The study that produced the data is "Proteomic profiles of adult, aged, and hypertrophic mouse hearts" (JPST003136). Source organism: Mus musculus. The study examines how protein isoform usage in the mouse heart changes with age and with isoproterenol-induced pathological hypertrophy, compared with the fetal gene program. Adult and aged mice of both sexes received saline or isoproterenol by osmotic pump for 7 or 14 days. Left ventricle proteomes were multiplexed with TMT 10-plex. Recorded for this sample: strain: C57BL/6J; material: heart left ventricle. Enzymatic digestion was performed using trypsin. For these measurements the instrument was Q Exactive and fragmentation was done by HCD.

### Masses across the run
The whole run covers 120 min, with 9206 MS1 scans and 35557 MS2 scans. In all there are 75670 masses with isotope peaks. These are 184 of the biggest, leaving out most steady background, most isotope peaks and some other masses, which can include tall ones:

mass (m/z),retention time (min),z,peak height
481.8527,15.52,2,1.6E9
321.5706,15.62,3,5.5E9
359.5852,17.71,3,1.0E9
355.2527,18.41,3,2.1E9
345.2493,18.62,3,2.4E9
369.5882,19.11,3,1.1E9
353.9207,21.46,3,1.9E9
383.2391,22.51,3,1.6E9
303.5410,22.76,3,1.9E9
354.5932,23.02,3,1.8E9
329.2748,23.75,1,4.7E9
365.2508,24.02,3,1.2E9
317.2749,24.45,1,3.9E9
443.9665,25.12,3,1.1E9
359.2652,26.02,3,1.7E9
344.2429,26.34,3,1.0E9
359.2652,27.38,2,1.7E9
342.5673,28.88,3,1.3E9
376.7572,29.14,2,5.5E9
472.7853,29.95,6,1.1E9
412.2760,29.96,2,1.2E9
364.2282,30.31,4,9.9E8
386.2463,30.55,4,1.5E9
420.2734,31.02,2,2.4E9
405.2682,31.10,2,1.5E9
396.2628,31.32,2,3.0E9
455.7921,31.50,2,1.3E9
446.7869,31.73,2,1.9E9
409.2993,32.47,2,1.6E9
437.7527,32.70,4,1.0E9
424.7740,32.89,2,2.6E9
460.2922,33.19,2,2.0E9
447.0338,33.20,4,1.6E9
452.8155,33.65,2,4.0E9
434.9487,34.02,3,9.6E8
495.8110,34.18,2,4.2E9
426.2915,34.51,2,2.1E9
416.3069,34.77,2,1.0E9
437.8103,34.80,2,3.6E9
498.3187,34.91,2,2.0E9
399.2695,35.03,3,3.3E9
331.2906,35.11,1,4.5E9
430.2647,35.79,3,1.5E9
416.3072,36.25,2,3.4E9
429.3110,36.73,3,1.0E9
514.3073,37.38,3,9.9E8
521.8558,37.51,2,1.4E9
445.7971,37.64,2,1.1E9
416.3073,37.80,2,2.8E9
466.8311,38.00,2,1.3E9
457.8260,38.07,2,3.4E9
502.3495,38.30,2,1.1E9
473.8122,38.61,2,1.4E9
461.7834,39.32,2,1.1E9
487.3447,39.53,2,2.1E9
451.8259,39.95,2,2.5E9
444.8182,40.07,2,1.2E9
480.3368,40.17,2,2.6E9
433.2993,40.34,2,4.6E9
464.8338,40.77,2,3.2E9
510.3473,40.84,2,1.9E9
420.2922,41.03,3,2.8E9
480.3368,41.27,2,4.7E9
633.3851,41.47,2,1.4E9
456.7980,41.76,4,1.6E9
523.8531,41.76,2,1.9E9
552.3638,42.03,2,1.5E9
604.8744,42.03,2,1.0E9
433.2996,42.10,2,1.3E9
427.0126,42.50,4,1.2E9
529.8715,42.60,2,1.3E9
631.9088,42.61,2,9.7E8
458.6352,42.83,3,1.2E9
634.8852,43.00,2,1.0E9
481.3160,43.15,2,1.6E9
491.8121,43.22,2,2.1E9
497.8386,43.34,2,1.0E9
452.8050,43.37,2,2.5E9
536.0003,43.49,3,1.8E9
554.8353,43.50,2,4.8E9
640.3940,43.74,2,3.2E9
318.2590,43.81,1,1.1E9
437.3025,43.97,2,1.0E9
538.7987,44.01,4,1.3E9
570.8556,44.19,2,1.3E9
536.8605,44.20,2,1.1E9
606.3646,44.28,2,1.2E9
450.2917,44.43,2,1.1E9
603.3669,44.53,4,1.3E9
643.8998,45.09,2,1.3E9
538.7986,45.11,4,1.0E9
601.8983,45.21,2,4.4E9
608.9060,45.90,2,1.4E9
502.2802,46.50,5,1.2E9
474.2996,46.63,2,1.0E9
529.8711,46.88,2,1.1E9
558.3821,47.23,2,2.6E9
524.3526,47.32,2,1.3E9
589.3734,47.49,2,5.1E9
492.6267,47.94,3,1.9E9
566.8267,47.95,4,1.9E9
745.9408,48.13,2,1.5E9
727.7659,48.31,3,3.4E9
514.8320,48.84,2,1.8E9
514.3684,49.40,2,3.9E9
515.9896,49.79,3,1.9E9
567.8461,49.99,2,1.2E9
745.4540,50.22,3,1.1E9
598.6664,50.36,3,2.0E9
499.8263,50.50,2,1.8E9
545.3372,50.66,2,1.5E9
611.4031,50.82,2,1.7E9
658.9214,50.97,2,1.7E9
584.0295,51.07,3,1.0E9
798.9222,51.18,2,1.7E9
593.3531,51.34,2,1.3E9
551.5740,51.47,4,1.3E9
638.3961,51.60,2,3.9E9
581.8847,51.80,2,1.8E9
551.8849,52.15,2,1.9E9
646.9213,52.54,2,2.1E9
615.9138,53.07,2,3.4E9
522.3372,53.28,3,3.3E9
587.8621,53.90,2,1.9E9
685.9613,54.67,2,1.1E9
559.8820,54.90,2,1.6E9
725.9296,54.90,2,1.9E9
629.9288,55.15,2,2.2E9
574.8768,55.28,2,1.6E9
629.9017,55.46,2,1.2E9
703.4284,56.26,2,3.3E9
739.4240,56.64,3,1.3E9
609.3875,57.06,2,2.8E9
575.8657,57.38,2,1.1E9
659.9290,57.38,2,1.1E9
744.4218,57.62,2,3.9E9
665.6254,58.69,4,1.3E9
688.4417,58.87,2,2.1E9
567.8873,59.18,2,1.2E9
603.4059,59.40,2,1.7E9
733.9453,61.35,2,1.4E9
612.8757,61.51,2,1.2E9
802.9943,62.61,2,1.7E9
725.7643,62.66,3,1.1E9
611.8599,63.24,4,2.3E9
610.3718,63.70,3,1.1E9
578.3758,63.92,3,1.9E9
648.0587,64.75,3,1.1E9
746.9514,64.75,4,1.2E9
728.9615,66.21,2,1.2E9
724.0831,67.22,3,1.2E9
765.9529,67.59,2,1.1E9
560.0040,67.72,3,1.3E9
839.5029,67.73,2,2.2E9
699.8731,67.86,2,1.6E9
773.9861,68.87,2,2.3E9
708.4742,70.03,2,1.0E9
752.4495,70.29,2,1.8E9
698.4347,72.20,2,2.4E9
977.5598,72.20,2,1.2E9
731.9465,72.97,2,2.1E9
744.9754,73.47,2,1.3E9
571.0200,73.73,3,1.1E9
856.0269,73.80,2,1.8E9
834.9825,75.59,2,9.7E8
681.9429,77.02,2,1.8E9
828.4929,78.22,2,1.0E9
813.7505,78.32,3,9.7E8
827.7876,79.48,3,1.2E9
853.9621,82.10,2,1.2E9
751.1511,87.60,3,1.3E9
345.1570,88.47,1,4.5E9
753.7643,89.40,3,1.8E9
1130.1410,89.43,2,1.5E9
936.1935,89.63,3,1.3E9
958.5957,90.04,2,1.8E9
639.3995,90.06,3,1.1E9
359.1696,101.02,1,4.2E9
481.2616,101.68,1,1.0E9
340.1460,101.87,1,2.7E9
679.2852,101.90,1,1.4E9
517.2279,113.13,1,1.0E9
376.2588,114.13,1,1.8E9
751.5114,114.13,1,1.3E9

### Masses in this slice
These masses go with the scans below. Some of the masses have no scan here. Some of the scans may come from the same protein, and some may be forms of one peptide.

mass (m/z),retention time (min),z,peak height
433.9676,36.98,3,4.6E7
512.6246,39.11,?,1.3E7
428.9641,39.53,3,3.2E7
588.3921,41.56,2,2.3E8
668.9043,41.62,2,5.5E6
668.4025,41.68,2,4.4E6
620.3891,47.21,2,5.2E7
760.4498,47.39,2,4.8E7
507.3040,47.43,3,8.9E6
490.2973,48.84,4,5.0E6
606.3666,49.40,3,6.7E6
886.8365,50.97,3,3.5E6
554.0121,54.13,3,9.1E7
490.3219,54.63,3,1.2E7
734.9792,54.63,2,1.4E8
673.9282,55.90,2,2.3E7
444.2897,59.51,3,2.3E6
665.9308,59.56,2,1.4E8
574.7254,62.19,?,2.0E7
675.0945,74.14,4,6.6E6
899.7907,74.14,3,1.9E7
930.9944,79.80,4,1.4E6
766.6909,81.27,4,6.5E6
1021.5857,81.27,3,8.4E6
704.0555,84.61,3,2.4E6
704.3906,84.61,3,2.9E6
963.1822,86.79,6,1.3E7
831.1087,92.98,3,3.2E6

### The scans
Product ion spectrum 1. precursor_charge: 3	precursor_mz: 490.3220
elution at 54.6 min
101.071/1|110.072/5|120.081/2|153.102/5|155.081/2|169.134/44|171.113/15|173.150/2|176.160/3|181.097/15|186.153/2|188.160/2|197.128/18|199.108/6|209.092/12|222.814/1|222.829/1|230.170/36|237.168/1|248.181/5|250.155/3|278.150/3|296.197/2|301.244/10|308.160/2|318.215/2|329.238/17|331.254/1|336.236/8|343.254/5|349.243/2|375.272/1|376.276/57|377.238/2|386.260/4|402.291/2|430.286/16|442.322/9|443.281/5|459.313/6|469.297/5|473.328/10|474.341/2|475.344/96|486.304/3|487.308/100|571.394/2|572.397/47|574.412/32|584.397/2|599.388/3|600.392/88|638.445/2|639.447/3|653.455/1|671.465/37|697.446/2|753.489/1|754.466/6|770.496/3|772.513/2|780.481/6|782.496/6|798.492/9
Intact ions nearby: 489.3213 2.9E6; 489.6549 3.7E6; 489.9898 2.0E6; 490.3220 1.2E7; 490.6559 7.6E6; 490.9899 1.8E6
Matched peaks: 376.276 y1 +K[TMT6plex]; 475.344 y2 +V; 574.412 y3 +V; 671.465 y4 +P; 336.236 y4++; 772.513 y5 +T; 329.238 b1 +[TMT6plex]-V; 430.286 b2 +T; 487.308 b3 +G; 600.392 b4 +I; 697.446 b5 +P; 798.492 b6 +T; 653.455 y4-H2O; 469.297 b3-H2O; 780.481 b6-H2O; 301.244 a1; 402.291 a2; 459.313 a3; 572.397 a4; 770.496 a6; 169.134 internal PV-CO; 171.113 internal GI; 181.097 internal PT-H2O; 197.128 internal PV; 199.108 internal PT; 296.197 internal PVV; 230.170 intact tag
Best candidate: [TMT6plex]-VTGIPTPVVK[TMT6plex]
Est. probability: 99%
Alternatives: n/a

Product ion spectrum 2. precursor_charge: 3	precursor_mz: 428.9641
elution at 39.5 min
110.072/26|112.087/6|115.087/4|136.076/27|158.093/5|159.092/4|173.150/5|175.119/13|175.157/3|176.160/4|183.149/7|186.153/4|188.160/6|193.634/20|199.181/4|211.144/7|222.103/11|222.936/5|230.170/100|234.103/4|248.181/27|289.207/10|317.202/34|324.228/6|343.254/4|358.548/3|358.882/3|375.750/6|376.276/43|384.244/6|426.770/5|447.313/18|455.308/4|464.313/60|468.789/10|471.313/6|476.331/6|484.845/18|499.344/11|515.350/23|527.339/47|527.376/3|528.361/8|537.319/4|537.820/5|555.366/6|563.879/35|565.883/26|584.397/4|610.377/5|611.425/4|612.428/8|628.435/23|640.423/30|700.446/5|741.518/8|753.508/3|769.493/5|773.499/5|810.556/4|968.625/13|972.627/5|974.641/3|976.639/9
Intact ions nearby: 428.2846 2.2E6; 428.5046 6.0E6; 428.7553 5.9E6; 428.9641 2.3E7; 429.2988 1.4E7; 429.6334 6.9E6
Matched peaks: 376.276 y1 +K[TMT6plex]; 484.845 y6++; 317.202 b1 +[TMT6plex]-S; 527.339 b3 +PL; 640.423 b4 +L; 753.508 b5 +I; 455.308 b6++ +R; 515.350 y2-NH3; 628.435 y3-NH3; 741.518 y4-NH3; 476.331 y6-NH3++; 289.207 a1; 499.344 a3; 612.428 a4; 324.228 internal PLL; 112.087 imm(R-NH3); 230.170 intact tag
Best candidate: [TMT6plex]-SPLLIRK[TMT6plex]
Est. probability: 95%
Alternatives: n/a

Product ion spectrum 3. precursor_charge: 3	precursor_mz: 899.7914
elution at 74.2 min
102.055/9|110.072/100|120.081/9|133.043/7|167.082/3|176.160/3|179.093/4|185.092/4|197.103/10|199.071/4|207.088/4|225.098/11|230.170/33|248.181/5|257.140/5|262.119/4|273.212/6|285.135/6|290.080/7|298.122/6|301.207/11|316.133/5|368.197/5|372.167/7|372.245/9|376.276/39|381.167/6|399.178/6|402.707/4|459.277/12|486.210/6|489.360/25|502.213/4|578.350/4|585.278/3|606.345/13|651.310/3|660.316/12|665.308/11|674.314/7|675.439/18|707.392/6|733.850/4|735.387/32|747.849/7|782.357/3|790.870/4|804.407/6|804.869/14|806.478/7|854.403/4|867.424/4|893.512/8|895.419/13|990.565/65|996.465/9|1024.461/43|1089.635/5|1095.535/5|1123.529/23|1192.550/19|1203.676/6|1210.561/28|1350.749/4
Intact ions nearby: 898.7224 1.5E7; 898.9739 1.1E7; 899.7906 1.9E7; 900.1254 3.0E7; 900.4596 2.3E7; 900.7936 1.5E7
Matched peaks: 376.276 y1 +K[TMT6plex]; 489.360 y2 +L; 675.439 y3 +W; 806.478 y4 +M; 893.512 y5 +S; 990.565 y6 +P; 1089.635 y7 +V; 1203.676 y8 +N; 1350.749 y9 +F; 301.207 b1 +[TMT6plex]-A; 372.245 b2 +A; 459.277 b3 +S; 606.345 b4 +F; 735.387 b5 +E; 895.419 b6 +C[Carbamidomethyl]; 1024.461 b7 +E; 1123.529 b8 +V; 1210.561 b9 +S; 674.314 b10++ +H; 747.849 b11++ +F; 804.869 b12++ +N; 854.403 b13++ +V; 1192.550 b9-H2O; 665.308 b10-H2O++; 273.212 a1; 578.350 a4; 707.392 a5; 867.424 a6; 996.465 a7; 1095.535 a8; 167.082 internal PS-H2O; 185.092 internal PS; 197.103 internal SH-CO; 207.088 internal SH-H2O; 225.098 internal SH; 257.140 internal HF-CO; 262.119 internal FN; 285.135 internal HF; 290.080 internal EC[Carbamidomethyl]; 298.122 internal PSM-H2O; 316.133 internal PSM; 372.167 internal SHF; 399.178 internal HFN; 486.210 internal SHFN; 502.213 internal PSMW; 102.055 imm(E); 110.072 imm(H); 120.081 imm(F); 133.043 imm(C(cam)); 230.170 intact tag
Best candidate: [TMT6plex]-AASFEC[Carbamidomethyl]EVSHFNVPSMWLK[TMT6plex]
Est. probability: 99%
Alternatives: n/a

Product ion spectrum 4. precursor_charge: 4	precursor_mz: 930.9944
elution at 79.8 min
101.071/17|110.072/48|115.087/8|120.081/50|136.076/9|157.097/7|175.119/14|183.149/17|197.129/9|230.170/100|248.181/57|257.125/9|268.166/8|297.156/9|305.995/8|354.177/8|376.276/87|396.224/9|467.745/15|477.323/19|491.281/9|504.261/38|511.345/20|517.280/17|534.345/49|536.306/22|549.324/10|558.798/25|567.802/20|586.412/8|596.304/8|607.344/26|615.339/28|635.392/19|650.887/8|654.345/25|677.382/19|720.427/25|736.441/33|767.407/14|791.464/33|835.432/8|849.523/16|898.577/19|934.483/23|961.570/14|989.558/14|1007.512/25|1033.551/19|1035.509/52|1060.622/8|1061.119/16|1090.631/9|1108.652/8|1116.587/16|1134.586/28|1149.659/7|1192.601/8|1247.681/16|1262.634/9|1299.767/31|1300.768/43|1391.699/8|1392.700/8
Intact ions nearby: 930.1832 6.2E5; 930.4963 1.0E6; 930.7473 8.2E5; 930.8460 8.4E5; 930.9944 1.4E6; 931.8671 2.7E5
Matched peaks: 376.276 y1 +K[TMT6plex]; 477.323 y2 +T; 534.345 y3 +G; 635.392 y4 +T; 736.441 y5 +T; 849.523 y6 +I; 1149.659 y10; 549.324 b3 +[TMT6plex]-YGV; 677.382 b4 +Q; 934.483 b6 +EQ; 1033.551 b7 +V; 1247.681 b9 +TI; 1116.587 b8-H2O; 101.071 imm(Q); 120.081 imm(F); 136.076 imm(Y); 230.170 intact tag
Best candidate: [TMT6plex]-YGVQEQVTISGAAAAAASASVSSSFTAGAITTGTK[TMT6plex] at M+2
Est. probability: 90%
Alternatives: n/a

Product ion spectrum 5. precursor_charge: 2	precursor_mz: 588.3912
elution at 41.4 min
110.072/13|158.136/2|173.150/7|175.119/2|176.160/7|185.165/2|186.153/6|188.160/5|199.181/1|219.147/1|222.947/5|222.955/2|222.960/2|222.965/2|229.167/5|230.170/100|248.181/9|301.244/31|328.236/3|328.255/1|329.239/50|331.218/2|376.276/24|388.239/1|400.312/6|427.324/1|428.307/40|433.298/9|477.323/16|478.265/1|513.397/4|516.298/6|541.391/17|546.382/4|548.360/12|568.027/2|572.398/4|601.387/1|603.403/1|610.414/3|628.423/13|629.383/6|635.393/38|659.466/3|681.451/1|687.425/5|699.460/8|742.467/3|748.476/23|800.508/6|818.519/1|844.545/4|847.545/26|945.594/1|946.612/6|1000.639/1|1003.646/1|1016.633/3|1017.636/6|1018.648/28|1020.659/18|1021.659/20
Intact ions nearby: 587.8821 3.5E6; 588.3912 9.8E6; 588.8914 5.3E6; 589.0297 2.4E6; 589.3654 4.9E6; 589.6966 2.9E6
Matched peaks: 376.276 y1 +K[TMT6plex]; 477.323 y2 +T; 548.360 y3 +A; 635.393 y4 +S; 748.476 y5 +I; 847.545 y6 +V; 329.239 b1 +[TMT6plex]-V; 428.307 b2 +V; 541.391 b3 +I; 628.423 b4 +S; 699.460 b5 +A; 800.508 b6 +T; 610.414 b4-H2O; 681.451 b5-H2O; 301.244 a1; 400.312 a2; 513.397 a3; 230.170 intact tag
Best candidate: [TMT6plex]-VVISATK[TMT6plex]
Est. probability: 99%
Alternatives: n/a

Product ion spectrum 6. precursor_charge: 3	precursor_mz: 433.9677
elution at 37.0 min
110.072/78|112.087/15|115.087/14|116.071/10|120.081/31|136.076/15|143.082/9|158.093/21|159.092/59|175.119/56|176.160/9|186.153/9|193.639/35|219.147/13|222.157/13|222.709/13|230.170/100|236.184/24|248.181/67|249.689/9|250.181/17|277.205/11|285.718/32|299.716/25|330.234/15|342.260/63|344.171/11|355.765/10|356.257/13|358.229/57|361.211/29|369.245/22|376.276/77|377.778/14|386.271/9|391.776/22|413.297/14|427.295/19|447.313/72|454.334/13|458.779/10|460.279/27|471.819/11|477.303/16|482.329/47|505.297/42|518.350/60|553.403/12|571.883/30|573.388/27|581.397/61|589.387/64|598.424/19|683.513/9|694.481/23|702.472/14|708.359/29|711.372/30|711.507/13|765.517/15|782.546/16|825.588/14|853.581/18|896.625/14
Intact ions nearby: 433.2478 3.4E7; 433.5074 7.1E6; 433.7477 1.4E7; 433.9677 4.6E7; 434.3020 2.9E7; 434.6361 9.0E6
Matched peaks: 376.276 y1 +K[TMT6plex]; 447.313 y2 +A; 518.350 y3 +A; 589.387 y4 +A; 702.472 y5 +I; 386.271 b1 +[TMT6plex]-R; 193.639 b1++; 250.181 b2++ +L; 598.424 b3 +V; 299.716 b3++; 711.507 b4 +I; 356.257 b4++; 782.546 b5 +A; 391.776 b5++; 853.581 b6 +A; 427.295 b6++; 482.329 b2-NH3; 581.397 b3-NH3; 694.481 b4-NH3; 765.517 b5-NH3; 683.513 a4; 825.588 a6; 112.087 imm(R-NH3); 230.170 intact tag
Best candidate: [TMT6plex]-RLVIAAAK[TMT6plex]
Est. probability: 85%
Alternatives: [TMT6plex]-RIVIAAAK[TMT6plex] - 10%

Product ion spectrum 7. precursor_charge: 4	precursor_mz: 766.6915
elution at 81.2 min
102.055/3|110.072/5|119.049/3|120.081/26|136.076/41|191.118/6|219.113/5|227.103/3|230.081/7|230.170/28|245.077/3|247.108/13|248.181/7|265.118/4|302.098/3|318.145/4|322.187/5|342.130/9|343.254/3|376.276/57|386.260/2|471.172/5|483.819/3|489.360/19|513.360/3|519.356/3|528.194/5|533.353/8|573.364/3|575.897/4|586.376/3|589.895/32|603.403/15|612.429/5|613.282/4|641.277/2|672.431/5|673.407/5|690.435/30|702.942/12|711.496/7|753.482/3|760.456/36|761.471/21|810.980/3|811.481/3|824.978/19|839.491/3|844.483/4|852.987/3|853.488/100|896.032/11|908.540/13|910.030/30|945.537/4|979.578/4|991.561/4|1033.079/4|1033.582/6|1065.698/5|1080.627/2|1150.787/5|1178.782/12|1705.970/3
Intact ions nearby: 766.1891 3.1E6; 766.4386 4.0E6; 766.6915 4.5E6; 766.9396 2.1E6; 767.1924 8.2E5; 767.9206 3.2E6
Matched peaks: 376.276 y1 +K[TMT6plex]; 489.360 y2 +I; 603.403 y3 +N; 690.435 y4 +S; 761.471 y5 +A; 908.540 y6 +F; 979.578 y7 +A; 1080.627 y8 +T; 483.819 b7++; 1065.698 b8 +V; 533.353 b8++; 1178.782 b9 +L; 589.895 b9++; 702.942 b11++ +PE; 760.456 b12++ +D; 824.978 b13++ +E; 1705.970 b14 +G; 853.488 b14++; 910.030 b15++ +I; 991.561 b16++ +Y; 586.376 y3-NH3; 672.431 y4-H2O; 673.407 y4-NH3; 753.482 b5-NH3; 844.483 b14-H2O++; 1033.079 b17-H2O++; 1033.582 b17-NH3++; 1150.787 a9; 191.118 internal AF-CO; 219.113 internal AF; 227.103 internal PE; 245.077 internal ED; 247.108 internal YT-H2O; 265.118 internal YT; 302.098 internal DEG; 342.130 internal PED; 471.172 internal PEDE; 528.194 internal PEDEG; 641.277 internal PEDEGI; 102.055 imm(E); 120.081 imm(F); 136.076 imm(Y); 230.170 intact tag
Best candidate: [TMT6plex]-ASLRIPVVLPEDEGIYTAFASNIK[TMT6plex] at M+2
Est. probability: 99%
Alternatives: n/a

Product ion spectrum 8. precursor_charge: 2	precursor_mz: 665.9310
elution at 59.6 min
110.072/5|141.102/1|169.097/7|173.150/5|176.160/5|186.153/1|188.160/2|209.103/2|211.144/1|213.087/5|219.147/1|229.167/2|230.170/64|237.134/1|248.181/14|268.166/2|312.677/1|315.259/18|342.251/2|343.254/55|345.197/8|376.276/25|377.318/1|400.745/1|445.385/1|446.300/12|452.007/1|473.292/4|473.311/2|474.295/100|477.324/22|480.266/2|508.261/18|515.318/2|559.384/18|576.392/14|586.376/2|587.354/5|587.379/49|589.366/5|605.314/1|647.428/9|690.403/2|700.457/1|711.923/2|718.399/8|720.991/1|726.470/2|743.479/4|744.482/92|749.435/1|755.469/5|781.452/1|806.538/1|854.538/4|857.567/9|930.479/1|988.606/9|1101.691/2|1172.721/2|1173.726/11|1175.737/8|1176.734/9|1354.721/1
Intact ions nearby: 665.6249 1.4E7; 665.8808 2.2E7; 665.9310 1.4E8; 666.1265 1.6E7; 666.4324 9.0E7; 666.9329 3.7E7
Matched peaks: 376.276 y1 +K[TMT6plex]; 477.324 y2 +T; 576.392 y3 +V; 647.428 y4 +A; 744.482 y5 +P; 857.567 y6 +I; 988.606 y7 +M; 343.254 b1 +[TMT6plex]-L; 474.295 b2 +M; 587.379 b3 +I; 755.469 b5 +PA; 854.538 b6 +V; 726.470 y5-H2O; 315.259 a1; 446.300 a2; 559.384 a3; 141.102 internal PA-CO; 169.097 internal PA; 211.144 internal IP; 268.166 internal PAV; 230.170 intact tag
Best candidate: [TMT6plex]-LMIPAVTK[TMT6plex]
Est. probability: 99%
Alternatives: n/a

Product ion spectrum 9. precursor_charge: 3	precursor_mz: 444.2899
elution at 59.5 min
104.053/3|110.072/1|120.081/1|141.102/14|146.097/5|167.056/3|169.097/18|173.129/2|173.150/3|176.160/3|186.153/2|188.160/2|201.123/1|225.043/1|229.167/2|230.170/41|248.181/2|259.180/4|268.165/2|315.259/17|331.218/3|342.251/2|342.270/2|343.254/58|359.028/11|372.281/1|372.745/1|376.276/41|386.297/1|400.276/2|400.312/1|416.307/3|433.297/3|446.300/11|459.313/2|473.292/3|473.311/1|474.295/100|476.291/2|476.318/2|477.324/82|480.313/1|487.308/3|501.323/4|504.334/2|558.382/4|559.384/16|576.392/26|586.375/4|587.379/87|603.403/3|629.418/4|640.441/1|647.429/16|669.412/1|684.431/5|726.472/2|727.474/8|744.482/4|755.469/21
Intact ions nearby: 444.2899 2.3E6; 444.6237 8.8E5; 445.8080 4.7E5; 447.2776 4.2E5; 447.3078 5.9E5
The same neutral mass as scan 8, at another charge and at about the same time. Recurring here: scan 8's b2, b3, b5, y1, y2, y3, y4 and y5.
Matched peaks: 376.276 y1 +K[TMT6plex]; 477.324 y2 +T; 576.392 y3 +V; 647.429 y4 +A; 744.482 y5 +P; 372.745 y5++; 343.254 b1 +[TMT6plex]-L; 474.295 b2 +M; 587.379 b3 +I; 684.431 b4 +P; 755.469 b5 +A; 459.313 y2-H2O; 558.382 y3-H2O; 629.418 y4-H2O; 726.472 y5-H2O; 315.259 a1; 446.300 a2; 559.384 a3; 727.474 a5; 141.102 internal PA-CO; 169.097 internal PA; 173.129 internal VT-CO; 201.123 internal VT; 268.165 internal PAV; 104.053 imm(M); 230.170 intact tag
Best candidate: [TMT6plex]-LMIPAVTK[TMT6plex]
Est. probability: 99%
Alternatives: n/a

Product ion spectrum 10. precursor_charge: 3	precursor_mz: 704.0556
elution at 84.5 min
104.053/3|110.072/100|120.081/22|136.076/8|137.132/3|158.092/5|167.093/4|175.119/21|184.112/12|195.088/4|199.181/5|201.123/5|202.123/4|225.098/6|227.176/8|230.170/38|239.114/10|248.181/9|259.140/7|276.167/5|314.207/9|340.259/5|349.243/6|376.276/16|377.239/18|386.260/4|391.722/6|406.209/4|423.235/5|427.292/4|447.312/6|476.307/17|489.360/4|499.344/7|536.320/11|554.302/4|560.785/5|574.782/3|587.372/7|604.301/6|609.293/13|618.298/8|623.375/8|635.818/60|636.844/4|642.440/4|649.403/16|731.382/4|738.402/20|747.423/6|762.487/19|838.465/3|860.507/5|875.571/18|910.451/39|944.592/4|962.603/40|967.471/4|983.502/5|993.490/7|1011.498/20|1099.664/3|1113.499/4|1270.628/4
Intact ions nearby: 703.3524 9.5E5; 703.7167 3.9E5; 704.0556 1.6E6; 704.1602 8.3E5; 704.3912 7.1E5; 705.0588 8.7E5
Matched peaks: 175.119 y1 +R; 276.167 y2 +T; 423.235 y3 +F; 536.320 y4 +L; 649.403 y5 +I; 762.487 y6 +I; 875.571 y7 +L; 962.603 y8 +S; 1099.664 y9 +H; 377.239 b1 +[TMT6plex]-F; 476.307 b2 +V; 623.375 b3 +F; 738.402 b4 +D; 910.451 b6 +GD; 1011.498 b7 +T; 574.782 b8++ +H; 618.298 b9++ +S; 731.382 b11++ +LI; 158.092 y1-NH3; 259.140 y2-NH3; 406.209 y3-NH3; 944.592 y8-H2O; 993.490 b7-H2O; 609.293 b9-H2O++; 349.243 a1; 983.502 a7; 199.181 internal LI-CO; 201.123 internal SL; 225.098 internal HS; 227.176 internal LI; 239.114 internal TH; 314.207 internal SLI; 340.259 internal LII; 427.292 internal SLII; 110.072 imm(H); 120.081 imm(F); 230.170 intact tag
Best candidate: [TMT6plex]-FVFDGDTHSLIILFTR
Est. probability: 99%
Alternatives: n/a

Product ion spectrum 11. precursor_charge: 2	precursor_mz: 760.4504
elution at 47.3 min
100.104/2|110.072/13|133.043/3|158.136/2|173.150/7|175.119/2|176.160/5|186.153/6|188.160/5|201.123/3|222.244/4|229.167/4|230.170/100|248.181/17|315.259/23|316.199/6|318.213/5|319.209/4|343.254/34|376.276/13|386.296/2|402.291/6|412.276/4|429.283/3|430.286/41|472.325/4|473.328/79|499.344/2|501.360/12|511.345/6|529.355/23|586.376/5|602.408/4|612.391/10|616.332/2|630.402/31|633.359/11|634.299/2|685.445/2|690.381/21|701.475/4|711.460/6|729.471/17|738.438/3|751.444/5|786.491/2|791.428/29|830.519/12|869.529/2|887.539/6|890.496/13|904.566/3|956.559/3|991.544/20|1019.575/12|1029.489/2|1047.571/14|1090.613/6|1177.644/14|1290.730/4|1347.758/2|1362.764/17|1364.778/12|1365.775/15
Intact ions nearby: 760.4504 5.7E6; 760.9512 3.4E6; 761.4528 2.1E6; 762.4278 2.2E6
Matched peaks: 376.276 y1 +K[TMT6plex]; 473.328 y2 +P; 633.359 y3 +C[Carbamidomethyl]; 690.381 y4 +G; 791.428 y5 +T; 890.496 y6 +V; 991.544 y7 +T; 1090.613 y8 +V; 1177.644 y9 +S; 343.254 b1 +[TMT6plex]-L; 430.286 b2 +S; 529.355 b3 +V; 630.402 b4 +T; 729.471 b5 +V; 830.519 b6 +T; 887.539 b7 +G; 1047.571 b8 +C[Carbamidomethyl]; 616.332 y3-NH3; 412.276 b2-H2O; 511.345 b3-H2O; 612.391 b4-H2O; 711.460 b5-H2O; 869.529 b7-H2O; 315.259 a1; 402.291 a2; 501.360 a3; 602.408 a4; 701.475 a5; 1019.575 a8; 751.444 prec-H2O++; 201.123 internal VT; 133.043 imm(C(cam)); 230.170 intact tag
Best candidate: [TMT6plex]-LSVTVTGC[Carbamidomethyl]PK[TMT6plex]
Est. probability: 99%
Alternatives: n/a

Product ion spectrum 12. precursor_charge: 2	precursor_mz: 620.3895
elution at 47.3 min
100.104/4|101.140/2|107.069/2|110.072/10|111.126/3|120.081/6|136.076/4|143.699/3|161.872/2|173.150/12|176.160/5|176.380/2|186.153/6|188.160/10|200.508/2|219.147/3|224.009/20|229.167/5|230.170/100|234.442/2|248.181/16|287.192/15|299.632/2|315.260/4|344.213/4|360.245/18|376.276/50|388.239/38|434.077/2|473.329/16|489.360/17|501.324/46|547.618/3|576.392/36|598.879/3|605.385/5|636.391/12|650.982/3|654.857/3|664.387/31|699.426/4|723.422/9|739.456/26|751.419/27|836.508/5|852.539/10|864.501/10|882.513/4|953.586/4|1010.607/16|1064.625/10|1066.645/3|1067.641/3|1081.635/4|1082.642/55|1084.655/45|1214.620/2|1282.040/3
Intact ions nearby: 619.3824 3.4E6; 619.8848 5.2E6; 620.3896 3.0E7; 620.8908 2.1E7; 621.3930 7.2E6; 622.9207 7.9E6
Matched peaks: 376.276 y1 +K[TMT6plex]; 489.360 y2 +L; 576.392 y3 +S; 739.456 y4 +Y; 852.539 y5 +L; 953.586 y6 +T; 287.192 b1 +[TMT6plex]-G; 388.239 b2 +T; 501.324 b3 +L; 664.387 b4 +Y; 751.419 b5 +S; 864.501 b6 +L; 360.245 a2; 473.329 a3; 636.391 a4; 723.422 a5; 836.508 a6; 136.076 imm(Y); 230.170 intact tag
Best candidate: [TMT6plex]-GTLYSLK[TMT6plex]
Est. probability: 99%
Alternatives: n/a

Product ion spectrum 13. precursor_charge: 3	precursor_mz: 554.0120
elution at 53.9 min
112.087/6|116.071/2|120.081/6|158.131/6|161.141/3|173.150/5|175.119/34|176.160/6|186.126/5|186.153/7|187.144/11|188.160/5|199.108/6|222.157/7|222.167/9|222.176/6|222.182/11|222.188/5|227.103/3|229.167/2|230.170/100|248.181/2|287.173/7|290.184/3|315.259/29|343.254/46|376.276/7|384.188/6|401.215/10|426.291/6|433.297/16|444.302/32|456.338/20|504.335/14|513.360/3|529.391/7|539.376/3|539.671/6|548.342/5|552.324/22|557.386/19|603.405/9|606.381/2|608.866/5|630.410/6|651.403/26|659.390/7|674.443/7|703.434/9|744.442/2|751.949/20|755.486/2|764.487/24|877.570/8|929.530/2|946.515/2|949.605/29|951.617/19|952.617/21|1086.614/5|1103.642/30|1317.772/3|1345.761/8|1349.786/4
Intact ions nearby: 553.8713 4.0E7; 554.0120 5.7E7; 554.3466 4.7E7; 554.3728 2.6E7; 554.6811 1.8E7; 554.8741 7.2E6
Matched peaks: 175.119 y1 +R; 401.215 y3 +PE; 1103.642 y7; 552.324 y7++; 608.866 y8++ +I; 1317.772 y9 +T; 659.390 y9++; 343.254 b1 +[TMT6plex]-I; 444.302 b2 +T; 557.386 b3 +I; 755.486 b5 +PT; 630.410 b7++ +FK[TMT6plex]; 384.188 y3-NH3; 1086.614 y7-NH3; 426.291 b2-H2O; 539.376 b3-H2O; 315.259 a1; 529.391 a3; 548.342 prec-NH3+++; 606.381 internal TFK[TMT6plex]; 703.434 internal PTFK[TMT6plex]; 929.530 internal PTFK[TMT6plex]PE; 112.087 imm(R-NH3); 120.081 imm(F); 230.170 intact tag
Best candidate: [TMT6plex]-ITIPTFK[TMT6plex]PER
Est. probability: 99%
Alternatives: n/a

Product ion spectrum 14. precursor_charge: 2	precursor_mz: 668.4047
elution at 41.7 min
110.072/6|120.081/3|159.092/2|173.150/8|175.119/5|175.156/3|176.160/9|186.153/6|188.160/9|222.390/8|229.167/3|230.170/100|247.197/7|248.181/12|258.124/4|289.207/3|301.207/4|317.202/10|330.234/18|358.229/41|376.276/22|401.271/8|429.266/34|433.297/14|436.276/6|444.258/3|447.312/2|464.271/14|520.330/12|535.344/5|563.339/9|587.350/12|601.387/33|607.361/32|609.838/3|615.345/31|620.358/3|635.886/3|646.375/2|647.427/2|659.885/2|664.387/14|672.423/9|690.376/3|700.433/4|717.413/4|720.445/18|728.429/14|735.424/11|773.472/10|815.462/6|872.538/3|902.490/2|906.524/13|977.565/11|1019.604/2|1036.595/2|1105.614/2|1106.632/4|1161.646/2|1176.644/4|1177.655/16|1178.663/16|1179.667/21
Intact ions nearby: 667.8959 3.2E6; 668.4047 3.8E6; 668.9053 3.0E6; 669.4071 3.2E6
Matched peaks: 376.276 y1 +K[TMT6plex]; 601.387 y3 +PQ; 672.423 y4 +A; 773.472 y5 +T; 872.538 y6 +V; 1019.604 y7 +F; 317.202 b1 +[TMT6plex]-S; 464.271 b2 +F; 563.339 b3 +V; 664.387 b4 +T; 735.424 b5 +A; 646.375 b4-H2O; 717.413 b5-H2O; 289.207 a1; 436.276 a2; 535.344 a3; 120.081 imm(F); 230.170 intact tag
Best candidate: [TMT6plex]-SFVTAPQK[TMT6plex]
Est. probability: 99%
Alternatives: n/a

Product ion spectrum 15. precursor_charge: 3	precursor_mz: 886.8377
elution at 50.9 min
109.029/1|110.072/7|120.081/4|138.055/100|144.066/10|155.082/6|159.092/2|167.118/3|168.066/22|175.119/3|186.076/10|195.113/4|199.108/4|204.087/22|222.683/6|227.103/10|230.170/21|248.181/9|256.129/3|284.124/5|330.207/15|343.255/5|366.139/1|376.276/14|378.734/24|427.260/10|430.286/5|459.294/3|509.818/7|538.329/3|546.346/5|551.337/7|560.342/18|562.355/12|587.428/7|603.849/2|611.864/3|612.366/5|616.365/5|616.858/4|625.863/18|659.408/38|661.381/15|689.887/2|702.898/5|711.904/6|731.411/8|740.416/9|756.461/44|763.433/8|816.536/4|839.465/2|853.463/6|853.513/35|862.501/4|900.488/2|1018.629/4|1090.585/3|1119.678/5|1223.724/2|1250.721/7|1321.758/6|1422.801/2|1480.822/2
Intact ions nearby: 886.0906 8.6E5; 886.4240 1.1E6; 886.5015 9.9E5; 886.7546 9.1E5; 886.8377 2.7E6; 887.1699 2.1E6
Matched peaks: 376.276 y1 +K[TMT6plex]; 562.355 y2 +W; 659.408 y3 +P; 330.207 y3++; 756.461 y4 +P; 378.734 y4++; 853.513 y5 +P; 427.260 y5++; 587.428 b1 +[TMT6plex]-K[TMT6plex]; 816.536 b3 +TQ; 459.294 b4++ +T; 1018.629 b5 +T; 509.818 b5++; 1119.678 b6 +T; 560.342 b6++; 1250.721 b7 +M; 625.863 b7++; 1321.758 b8 +A; 661.381 b8++; 1422.801 b9 +T; 711.904 b9++; 740.416 b10++ +G; 853.463 b12++ +PE; 551.337 b6-H2O++; 616.858 b7-H2O++; 702.898 b9-H2O++; 731.411 b10-H2O++; 155.082 internal GP; 167.118 internal PP-CO; 195.113 internal PP; 199.108 internal PE-CO; 227.103 internal PE; 256.129 internal TGP; 284.124 internal GPE; 159.092 imm(W); 230.170 intact tag
Best candidate: [TMT6plex]-K[TMT6plex]TQTTTMATGPEVPPPWK[TMT6plex] at M+1
Est. probability: 99%
Alternatives: n/a

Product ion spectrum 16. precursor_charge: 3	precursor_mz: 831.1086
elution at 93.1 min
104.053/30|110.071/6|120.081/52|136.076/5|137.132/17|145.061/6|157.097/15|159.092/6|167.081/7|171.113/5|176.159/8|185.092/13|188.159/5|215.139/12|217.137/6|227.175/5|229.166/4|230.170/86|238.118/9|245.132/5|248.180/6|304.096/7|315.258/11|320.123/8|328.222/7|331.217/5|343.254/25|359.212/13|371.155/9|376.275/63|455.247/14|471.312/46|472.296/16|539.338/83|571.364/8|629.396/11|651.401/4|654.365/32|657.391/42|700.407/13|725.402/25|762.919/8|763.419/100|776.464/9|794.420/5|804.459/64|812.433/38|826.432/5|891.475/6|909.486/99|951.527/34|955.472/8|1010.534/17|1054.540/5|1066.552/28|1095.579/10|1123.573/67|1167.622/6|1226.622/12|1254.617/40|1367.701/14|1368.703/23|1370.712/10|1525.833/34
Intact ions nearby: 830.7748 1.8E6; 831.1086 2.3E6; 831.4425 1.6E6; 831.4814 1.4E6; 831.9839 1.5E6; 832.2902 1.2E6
Matched peaks: 376.275 y1 +K[TMT6plex]; 539.338 y2 +Y; 654.365 y3 +D; 725.402 y4 +A; 812.433 y5 +S; 909.486 y6 +P; 455.247 y6++; 1010.534 y7 +T; 343.254 b1 +[TMT6plex]-I; 471.312 b2 +Q; 657.391 b3 +W; 804.459 b4 +F; 951.527 b5 +F; 1066.552 b6 +N[Deamidated]; 1123.573 b7 +G; 1254.617 b8 +M; 1367.701 b9 +L; 794.420 y5-H2O; 891.475 y6-H2O; 315.258 a1; 629.396 a3; 776.464 a4; 1095.579 a7; 1226.622 a8; 157.097 internal PS-CO; 167.081 internal PS-H2O; 185.092 internal PS; 215.139 internal LT; 217.137 internal ML-CO; 227.175 internal LL; 245.132 internal ML; 304.096 internal N[Deamidated]GM; 320.123 internal FN[Deamidated]G; 328.222 internal LLT; 371.155 internal PSAD; 104.053 imm(M); 120.081 imm(F); 136.076 imm(Y); 159.092 imm(W); 230.170 intact tag; 1368.703 b9 13C
Best candidate: [TMT6plex]-IQWFFN[Deamidated]GMLLTPSADYK[TMT6plex] at M+1
Est. probability: 90%
Alternatives: n/a

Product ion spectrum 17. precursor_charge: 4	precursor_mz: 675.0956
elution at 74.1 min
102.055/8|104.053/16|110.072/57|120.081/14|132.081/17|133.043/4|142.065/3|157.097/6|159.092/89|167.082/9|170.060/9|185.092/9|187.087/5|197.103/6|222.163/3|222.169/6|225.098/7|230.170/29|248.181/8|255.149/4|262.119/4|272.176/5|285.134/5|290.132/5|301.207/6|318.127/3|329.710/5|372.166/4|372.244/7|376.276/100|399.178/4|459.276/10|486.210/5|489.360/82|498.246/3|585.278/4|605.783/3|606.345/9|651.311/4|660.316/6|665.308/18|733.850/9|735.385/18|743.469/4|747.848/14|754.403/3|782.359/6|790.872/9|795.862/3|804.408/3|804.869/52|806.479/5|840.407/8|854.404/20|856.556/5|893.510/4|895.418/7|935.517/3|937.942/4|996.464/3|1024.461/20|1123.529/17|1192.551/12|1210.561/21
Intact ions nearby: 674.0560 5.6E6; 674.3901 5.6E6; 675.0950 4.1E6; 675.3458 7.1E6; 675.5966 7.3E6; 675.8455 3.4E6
The same neutral mass as scan 3, in a different charge state and at about the same time. Shared peaks include that scan's b9, b11++, b12++, b13++, y1, y2, y4 and y5.
Matched peaks: 376.276 y1 +K[TMT6plex]; 489.360 y2 +L; 806.479 y4 +MW; 893.510 y5 +S; 301.207 b1 +[TMT6plex]-A; 372.244 b2 +A; 459.276 b3 +S; 606.345 b4 +F; 735.385 b5 +E; 895.418 b6 +C[Carbamidomethyl]; 1024.461 b7 +E; 1123.529 b8 +V; 1210.561 b9 +S; 747.848 b11++ +HF; 804.869 b12++ +N; 854.404 b13++ +V; 329.710 y3-NH3++; 1192.551 b9-H2O; 665.308 b10-H2O++; 795.862 b12-H2O++; 996.464 a7; 157.097 internal PS-CO; 167.082 internal PS-H2O; 185.092 internal PS; 197.103 internal SH-CO; 225.098 internal SH; 262.119 internal FN; 285.134 internal HF; 290.132 internal MW-CO; 318.127 internal MW; 372.166 internal SHF; 399.178 internal HFN; 486.210 internal SHFN; 498.246 internal HFNV; 102.055 imm(E); 104.053 imm(M); 110.072 imm(H); 120.081 imm(F); 133.043 imm(C(cam)); 159.092 imm(W); 230.170 intact tag
Best candidate: [TMT6plex]-AASFEC[Carbamidomethyl]EVSHFNVPSMWLK[TMT6plex]
Est. probability: 99%
Alternatives: n/a

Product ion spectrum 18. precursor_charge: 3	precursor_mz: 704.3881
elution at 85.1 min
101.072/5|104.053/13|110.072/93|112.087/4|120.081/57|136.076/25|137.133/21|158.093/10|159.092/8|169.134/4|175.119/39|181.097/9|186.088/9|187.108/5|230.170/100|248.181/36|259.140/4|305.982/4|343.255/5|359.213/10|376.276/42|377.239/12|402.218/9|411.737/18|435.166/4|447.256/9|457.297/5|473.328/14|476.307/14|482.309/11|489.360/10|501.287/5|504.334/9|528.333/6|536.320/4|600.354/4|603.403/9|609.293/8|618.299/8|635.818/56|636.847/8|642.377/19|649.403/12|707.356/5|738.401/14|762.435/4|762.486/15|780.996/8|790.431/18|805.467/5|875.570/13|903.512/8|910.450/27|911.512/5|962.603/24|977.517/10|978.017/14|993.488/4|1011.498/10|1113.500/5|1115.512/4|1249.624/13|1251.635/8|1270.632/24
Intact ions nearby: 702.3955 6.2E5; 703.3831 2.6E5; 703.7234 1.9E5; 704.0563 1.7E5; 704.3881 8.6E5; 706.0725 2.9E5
Matched peaks: 175.119 y1 +R; 536.320 y4 +LFT; 649.403 y5 +I; 762.486 y6 +I; 875.570 y7 +L; 962.603 y8 +S; 377.239 b1 +[TMT6plex]-F; 476.307 b2 +V; 738.401 b4 +FD; 910.450 b6 +GD; 1011.498 b7 +T; 618.299 b9++ +HS; 158.093 y1-NH3; 259.140 y2-NH3; 993.488 b7-H2O; 609.293 b9-H2O++; 110.072 imm(H); 112.087 imm(R-NH3); 120.081 imm(F); 230.170 intact tag
Best candidate: [TMT6plex]-FVFDGDTHSLIILFTR at M+1
Est. probability: 99%
Alternatives: n/a

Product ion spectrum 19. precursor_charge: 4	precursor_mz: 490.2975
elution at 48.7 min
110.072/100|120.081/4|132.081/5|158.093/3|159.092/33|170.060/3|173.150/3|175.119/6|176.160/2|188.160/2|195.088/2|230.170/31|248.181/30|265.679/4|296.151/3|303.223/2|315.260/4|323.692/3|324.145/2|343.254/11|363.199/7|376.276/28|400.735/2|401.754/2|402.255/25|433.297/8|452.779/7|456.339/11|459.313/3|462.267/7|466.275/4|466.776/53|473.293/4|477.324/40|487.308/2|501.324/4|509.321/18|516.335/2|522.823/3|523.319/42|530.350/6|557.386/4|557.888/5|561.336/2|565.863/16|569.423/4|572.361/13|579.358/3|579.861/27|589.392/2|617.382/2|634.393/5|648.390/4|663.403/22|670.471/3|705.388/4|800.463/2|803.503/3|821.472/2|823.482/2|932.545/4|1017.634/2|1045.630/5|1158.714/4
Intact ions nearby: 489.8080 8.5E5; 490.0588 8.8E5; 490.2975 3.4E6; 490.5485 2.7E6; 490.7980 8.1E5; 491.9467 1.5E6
Matched peaks: 376.276 y1 +K[TMT6plex]; 477.324 y2 +T; 663.403 y3 +W; 800.463 y4 +H; 400.735 y4++; 803.503 b3 +[TMT6plex]-TK[TMT6plex]D; 402.255 b3++; 932.545 b4 +E; 466.776 b4++; 1045.630 b5 +L; 523.319 b5++; 1158.714 b6 +L; 579.861 b6++; 648.390 b7++ +H; 459.313 y2-H2O; 323.692 y3-NH3++; 670.471 b2-H2O; 303.223 a1; 1017.634 a5; 296.151 internal HW-CO; 324.145 internal HW; 473.293 internal K[TMT6plex]D; 110.072 imm(H); 159.092 imm(W); 230.170 intact tag
Best candidate: [TMT6plex]-TK[TMT6plex]DELLHWTK[TMT6plex]
Est. probability: 99%
Alternatives: n/a

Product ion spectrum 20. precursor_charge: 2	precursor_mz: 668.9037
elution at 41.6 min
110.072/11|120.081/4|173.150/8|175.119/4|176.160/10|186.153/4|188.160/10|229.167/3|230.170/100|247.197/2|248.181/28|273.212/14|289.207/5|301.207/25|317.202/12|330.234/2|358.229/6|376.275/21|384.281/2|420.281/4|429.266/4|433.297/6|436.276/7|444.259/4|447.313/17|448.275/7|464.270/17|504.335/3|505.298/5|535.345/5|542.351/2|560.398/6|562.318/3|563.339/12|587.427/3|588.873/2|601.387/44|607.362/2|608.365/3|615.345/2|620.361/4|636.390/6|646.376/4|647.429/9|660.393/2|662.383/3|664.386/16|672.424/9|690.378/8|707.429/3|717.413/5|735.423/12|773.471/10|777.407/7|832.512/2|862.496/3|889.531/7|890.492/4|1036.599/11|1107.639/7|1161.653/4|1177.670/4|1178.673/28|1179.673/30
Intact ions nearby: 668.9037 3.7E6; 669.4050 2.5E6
Matched peaks: 376.275 y1 +K[TMT6plex]; 504.335 y2 +Q; 601.387 y3 +P; 672.424 y4 +A; 773.471 y5 +T; 317.202 b1 +[TMT6plex]-S; 464.270 b2 +F; 563.339 b3 +V; 664.386 b4 +T; 735.423 b5 +A; 646.376 b4-H2O; 717.413 b5-H2O; 289.207 a1; 436.276 a2; 535.345 a3; 636.390 a4; 707.429 a5; 120.081 imm(F); 230.170 intact tag
Best candidate: [TMT6plex]-SFVTAPQK[TMT6plex] at M+1
Est. probability: 99%
Alternatives: n/a

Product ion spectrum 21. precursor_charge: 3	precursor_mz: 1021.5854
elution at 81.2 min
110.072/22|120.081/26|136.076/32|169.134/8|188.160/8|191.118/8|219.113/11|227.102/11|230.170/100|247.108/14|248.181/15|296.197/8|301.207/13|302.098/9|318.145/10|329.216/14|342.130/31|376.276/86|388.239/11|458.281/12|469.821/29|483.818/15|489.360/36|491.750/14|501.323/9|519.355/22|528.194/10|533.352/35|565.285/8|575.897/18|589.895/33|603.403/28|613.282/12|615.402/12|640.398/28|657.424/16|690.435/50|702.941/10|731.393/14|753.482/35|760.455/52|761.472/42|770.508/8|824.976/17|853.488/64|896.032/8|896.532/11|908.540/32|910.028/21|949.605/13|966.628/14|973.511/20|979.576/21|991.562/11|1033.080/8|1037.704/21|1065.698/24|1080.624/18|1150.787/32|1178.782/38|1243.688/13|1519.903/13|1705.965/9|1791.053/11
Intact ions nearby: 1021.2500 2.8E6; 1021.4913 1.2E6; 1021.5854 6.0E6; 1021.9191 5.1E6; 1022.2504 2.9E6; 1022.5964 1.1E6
Matched peaks: 376.276 y1 +K[TMT6plex]; 489.360 y2 +I; 603.403 y3 +N; 690.435 y4 +S; 761.472 y5 +A; 908.540 y6 +F; 979.576 y7 +A; 1080.624 y8 +T; 1243.688 y9 +Y; 301.207 b1 +[TMT6plex]-A; 388.239 b2 +S; 501.323 b3 +L; 657.424 b4 +R; 329.216 b4++; 770.508 b5 +I; 966.628 b7 +PV; 483.818 b7++; 1065.698 b8 +V; 533.352 b8++; 1178.782 b9 +L; 589.895 b9++; 702.941 b11++ +PE; 1519.903 b12 +D; 760.455 b12++; 824.976 b13++ +E; 1705.965 b14 +G; 853.488 b14++; 910.028 b15++ +I; 991.562 b16++ +Y; 640.398 b4-NH3; 753.482 b5-NH3; 949.605 b7-NH3; 1033.080 b17-H2O++; 1037.704 a8; 1150.787 a9; 191.118 internal AF-CO; 219.113 internal AF; 227.102 internal PE; 296.197 internal PVV; 302.098 internal DEG; 342.130 internal PED; 528.194 internal PEDEG; 120.081 imm(F); 136.076 imm(Y); 230.170 intact tag
Best candidate: [TMT6plex]-ASLRIPVVLPEDEGIYTAFASNIK[TMT6plex] at M+1
Est. probability: 99%
Alternatives: n/a

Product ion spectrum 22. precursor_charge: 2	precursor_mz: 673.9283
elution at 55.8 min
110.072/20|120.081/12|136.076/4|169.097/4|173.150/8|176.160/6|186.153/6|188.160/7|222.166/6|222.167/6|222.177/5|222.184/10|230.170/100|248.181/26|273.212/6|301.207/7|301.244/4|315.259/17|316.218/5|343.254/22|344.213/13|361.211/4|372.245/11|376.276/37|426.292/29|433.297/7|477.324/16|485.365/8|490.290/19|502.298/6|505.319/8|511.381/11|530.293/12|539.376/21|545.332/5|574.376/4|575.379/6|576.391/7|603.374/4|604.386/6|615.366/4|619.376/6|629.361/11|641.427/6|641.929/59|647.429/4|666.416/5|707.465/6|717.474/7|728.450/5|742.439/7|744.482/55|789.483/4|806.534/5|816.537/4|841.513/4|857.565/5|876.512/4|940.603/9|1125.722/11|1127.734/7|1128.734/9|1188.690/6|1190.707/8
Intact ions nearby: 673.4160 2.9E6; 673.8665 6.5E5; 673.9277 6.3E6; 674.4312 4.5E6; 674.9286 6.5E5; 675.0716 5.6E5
Compared with scan 9, the neutral mass is about 15.99 Da heavier. Recurring here: that scan's b1, y1, y2, y3, y4 and y5. Moved by the same mass: scan 9's b2 to 490.290, b3 to 603.374.
Matched peaks: 376.276 y1 +K[TMT6plex]; 477.324 y2 +T; 576.391 y3 +V; 647.429 y4 +A; 744.482 y5 +P; 857.565 y6 +I; 343.254 b1 +[TMT6plex]-L; 490.290 b2 +M[Oxidation]; 603.374 b3 +I; 940.603 y7-CH4SO; 426.292 b2-CH4SO; 539.376 b3-CH4SO; 707.465 b5-CH4SO; 806.534 b6-CH4SO; 315.259 a1; 575.379 a3; 641.929 prec-CH4SO++; 230.170 intact tag
Best candidate: [TMT6plex]-LM[Oxidation]IPAVTK[TMT6plex]
Est. probability: 99%
Alternatives: n/a
Likely interfering peptide: [TMT6plex]-NWVLVEK[TMT6plex]/2 at m/z 673.42, with 505.319 y2; 530.293 b2; 604.386 y3; 629.361 b3; 717.474 y4; 816.537 y5; 841.513 b5

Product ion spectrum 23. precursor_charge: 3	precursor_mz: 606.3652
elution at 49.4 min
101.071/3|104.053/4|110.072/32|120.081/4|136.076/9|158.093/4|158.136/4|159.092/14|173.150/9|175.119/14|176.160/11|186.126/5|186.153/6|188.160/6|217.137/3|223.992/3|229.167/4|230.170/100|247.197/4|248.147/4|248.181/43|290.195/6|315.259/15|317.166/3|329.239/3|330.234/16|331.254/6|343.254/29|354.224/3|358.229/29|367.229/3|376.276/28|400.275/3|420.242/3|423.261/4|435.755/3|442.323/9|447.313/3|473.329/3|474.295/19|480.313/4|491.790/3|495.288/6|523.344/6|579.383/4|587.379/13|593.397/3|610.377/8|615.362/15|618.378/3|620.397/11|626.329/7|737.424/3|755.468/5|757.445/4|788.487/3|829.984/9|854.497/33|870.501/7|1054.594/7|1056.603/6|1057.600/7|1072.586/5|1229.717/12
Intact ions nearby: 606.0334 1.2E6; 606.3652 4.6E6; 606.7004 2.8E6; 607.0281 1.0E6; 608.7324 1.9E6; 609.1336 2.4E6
Matched peaks: 175.119 y1 +R; 1229.717 y10; 615.362 y10++; 737.424 y12++ +MI; 343.254 b1 +[TMT6plex]-L; 474.295 b2 +M; 587.379 b3 +I; 755.468 b5 +PA; 158.093 y1-NH3; 315.259 a1; 104.053 imm(M); 230.170 intact tag
Best candidate: [TMT6plex]-LMIPAVTK[TMT6plex]ANSGR at M+1
Est. probability: 50%
Alternatives: n/a

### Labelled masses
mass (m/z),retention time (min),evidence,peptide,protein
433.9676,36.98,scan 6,[TMT6plex]-RLVIAAAK[TMT6plex],Ttn (or a close relative)
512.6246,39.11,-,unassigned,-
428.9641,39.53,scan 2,[TMT6plex]-SPLLIRK[TMT6plex],Ttn
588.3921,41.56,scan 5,[TMT6plex]-VVISATK[TMT6plex],Ttn
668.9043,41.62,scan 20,[TMT6plex]-SFVTAPQK[TMT6plex] at M+1,a variant or close relative of Ttn
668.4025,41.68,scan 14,[TMT6plex]-SFVTAPQK[TMT6plex],a variant or close relative of Ttn
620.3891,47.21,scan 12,[TMT6plex]-GTLYSLK[TMT6plex],Ttn
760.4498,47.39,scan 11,[TMT6plex]-LSVTVTGC[Carbamidomethyl]PK[TMT6plex],Ttn
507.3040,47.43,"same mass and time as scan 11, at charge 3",[TMT6plex]-LSVTVTGC[Carbamidomethyl]PK[TMT6plex],Ttn
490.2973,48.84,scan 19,[TMT6plex]-TK[TMT6plex]DELLHWTK[TMT6plex],Ttn
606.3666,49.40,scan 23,[TMT6plex]-LMIPAVTK[TMT6plex]ANSGR at M+1 (only a guess),"Ttn, if the peptide is right"
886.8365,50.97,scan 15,[TMT6plex]-K[TMT6plex]TQTTTMATGPEVPPPWK[TMT6plex] at M+1,Ttn
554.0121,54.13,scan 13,[TMT6plex]-ITIPTFK[TMT6plex]PER,Ttn
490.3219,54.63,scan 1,[TMT6plex]-VTGIPTPVVK[TMT6plex],Ttn
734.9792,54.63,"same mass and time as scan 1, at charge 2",[TMT6plex]-VTGIPTPVVK[TMT6plex],Ttn
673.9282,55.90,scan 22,[TMT6plex]-LM[Oxidation]IPAVTK[TMT6plex],Ttn
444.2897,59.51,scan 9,[TMT6plex]-LMIPAVTK[TMT6plex],Ttn
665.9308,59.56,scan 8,[TMT6plex]-LMIPAVTK[TMT6plex],Ttn
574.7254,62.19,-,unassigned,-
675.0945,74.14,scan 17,[TMT6plex]-AASFEC[Carbamidomethyl]EVSHFNVPSMWLK[TMT6plex],Ttn
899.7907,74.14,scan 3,[TMT6plex]-AASFEC[Carbamidomethyl]EVSHFNVPSMWLK[TMT6plex],Ttn
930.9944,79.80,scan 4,[TMT6plex]-YGVQEQVTISGAAAAAASASVSSSFTAGAITTGTK[TMT6plex] at M+2,Ttn
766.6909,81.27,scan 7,[TMT6plex]-ASLRIPVVLPEDEGIYTAFASNIK[TMT6plex] at M+2,Ttn
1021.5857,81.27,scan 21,[TMT6plex]-ASLRIPVVLPEDEGIYTAFASNIK[TMT6plex] at M+1,Ttn
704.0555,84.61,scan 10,[TMT6plex]-FVFDGDTHSLIILFTR,Ttn
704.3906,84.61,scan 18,[TMT6plex]-FVFDGDTHSLIILFTR at M+1,Ttn
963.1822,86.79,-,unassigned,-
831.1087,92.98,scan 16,[TMT6plex]-IQWFFN[Deamidated]GMLLTPSADYK[TMT6plex] at M+1,Ttn

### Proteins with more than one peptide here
- Scans 1, 2, 3, 4, 5, 6, 7, 8, 9, 10, 11, 12, 13, 14, 15, 16, 17, 18, 19, 20, 21 and 22: 16 peptides of Titin (Ttn, A2ASS6) or of its close relatives. Scan 23 may belong here too.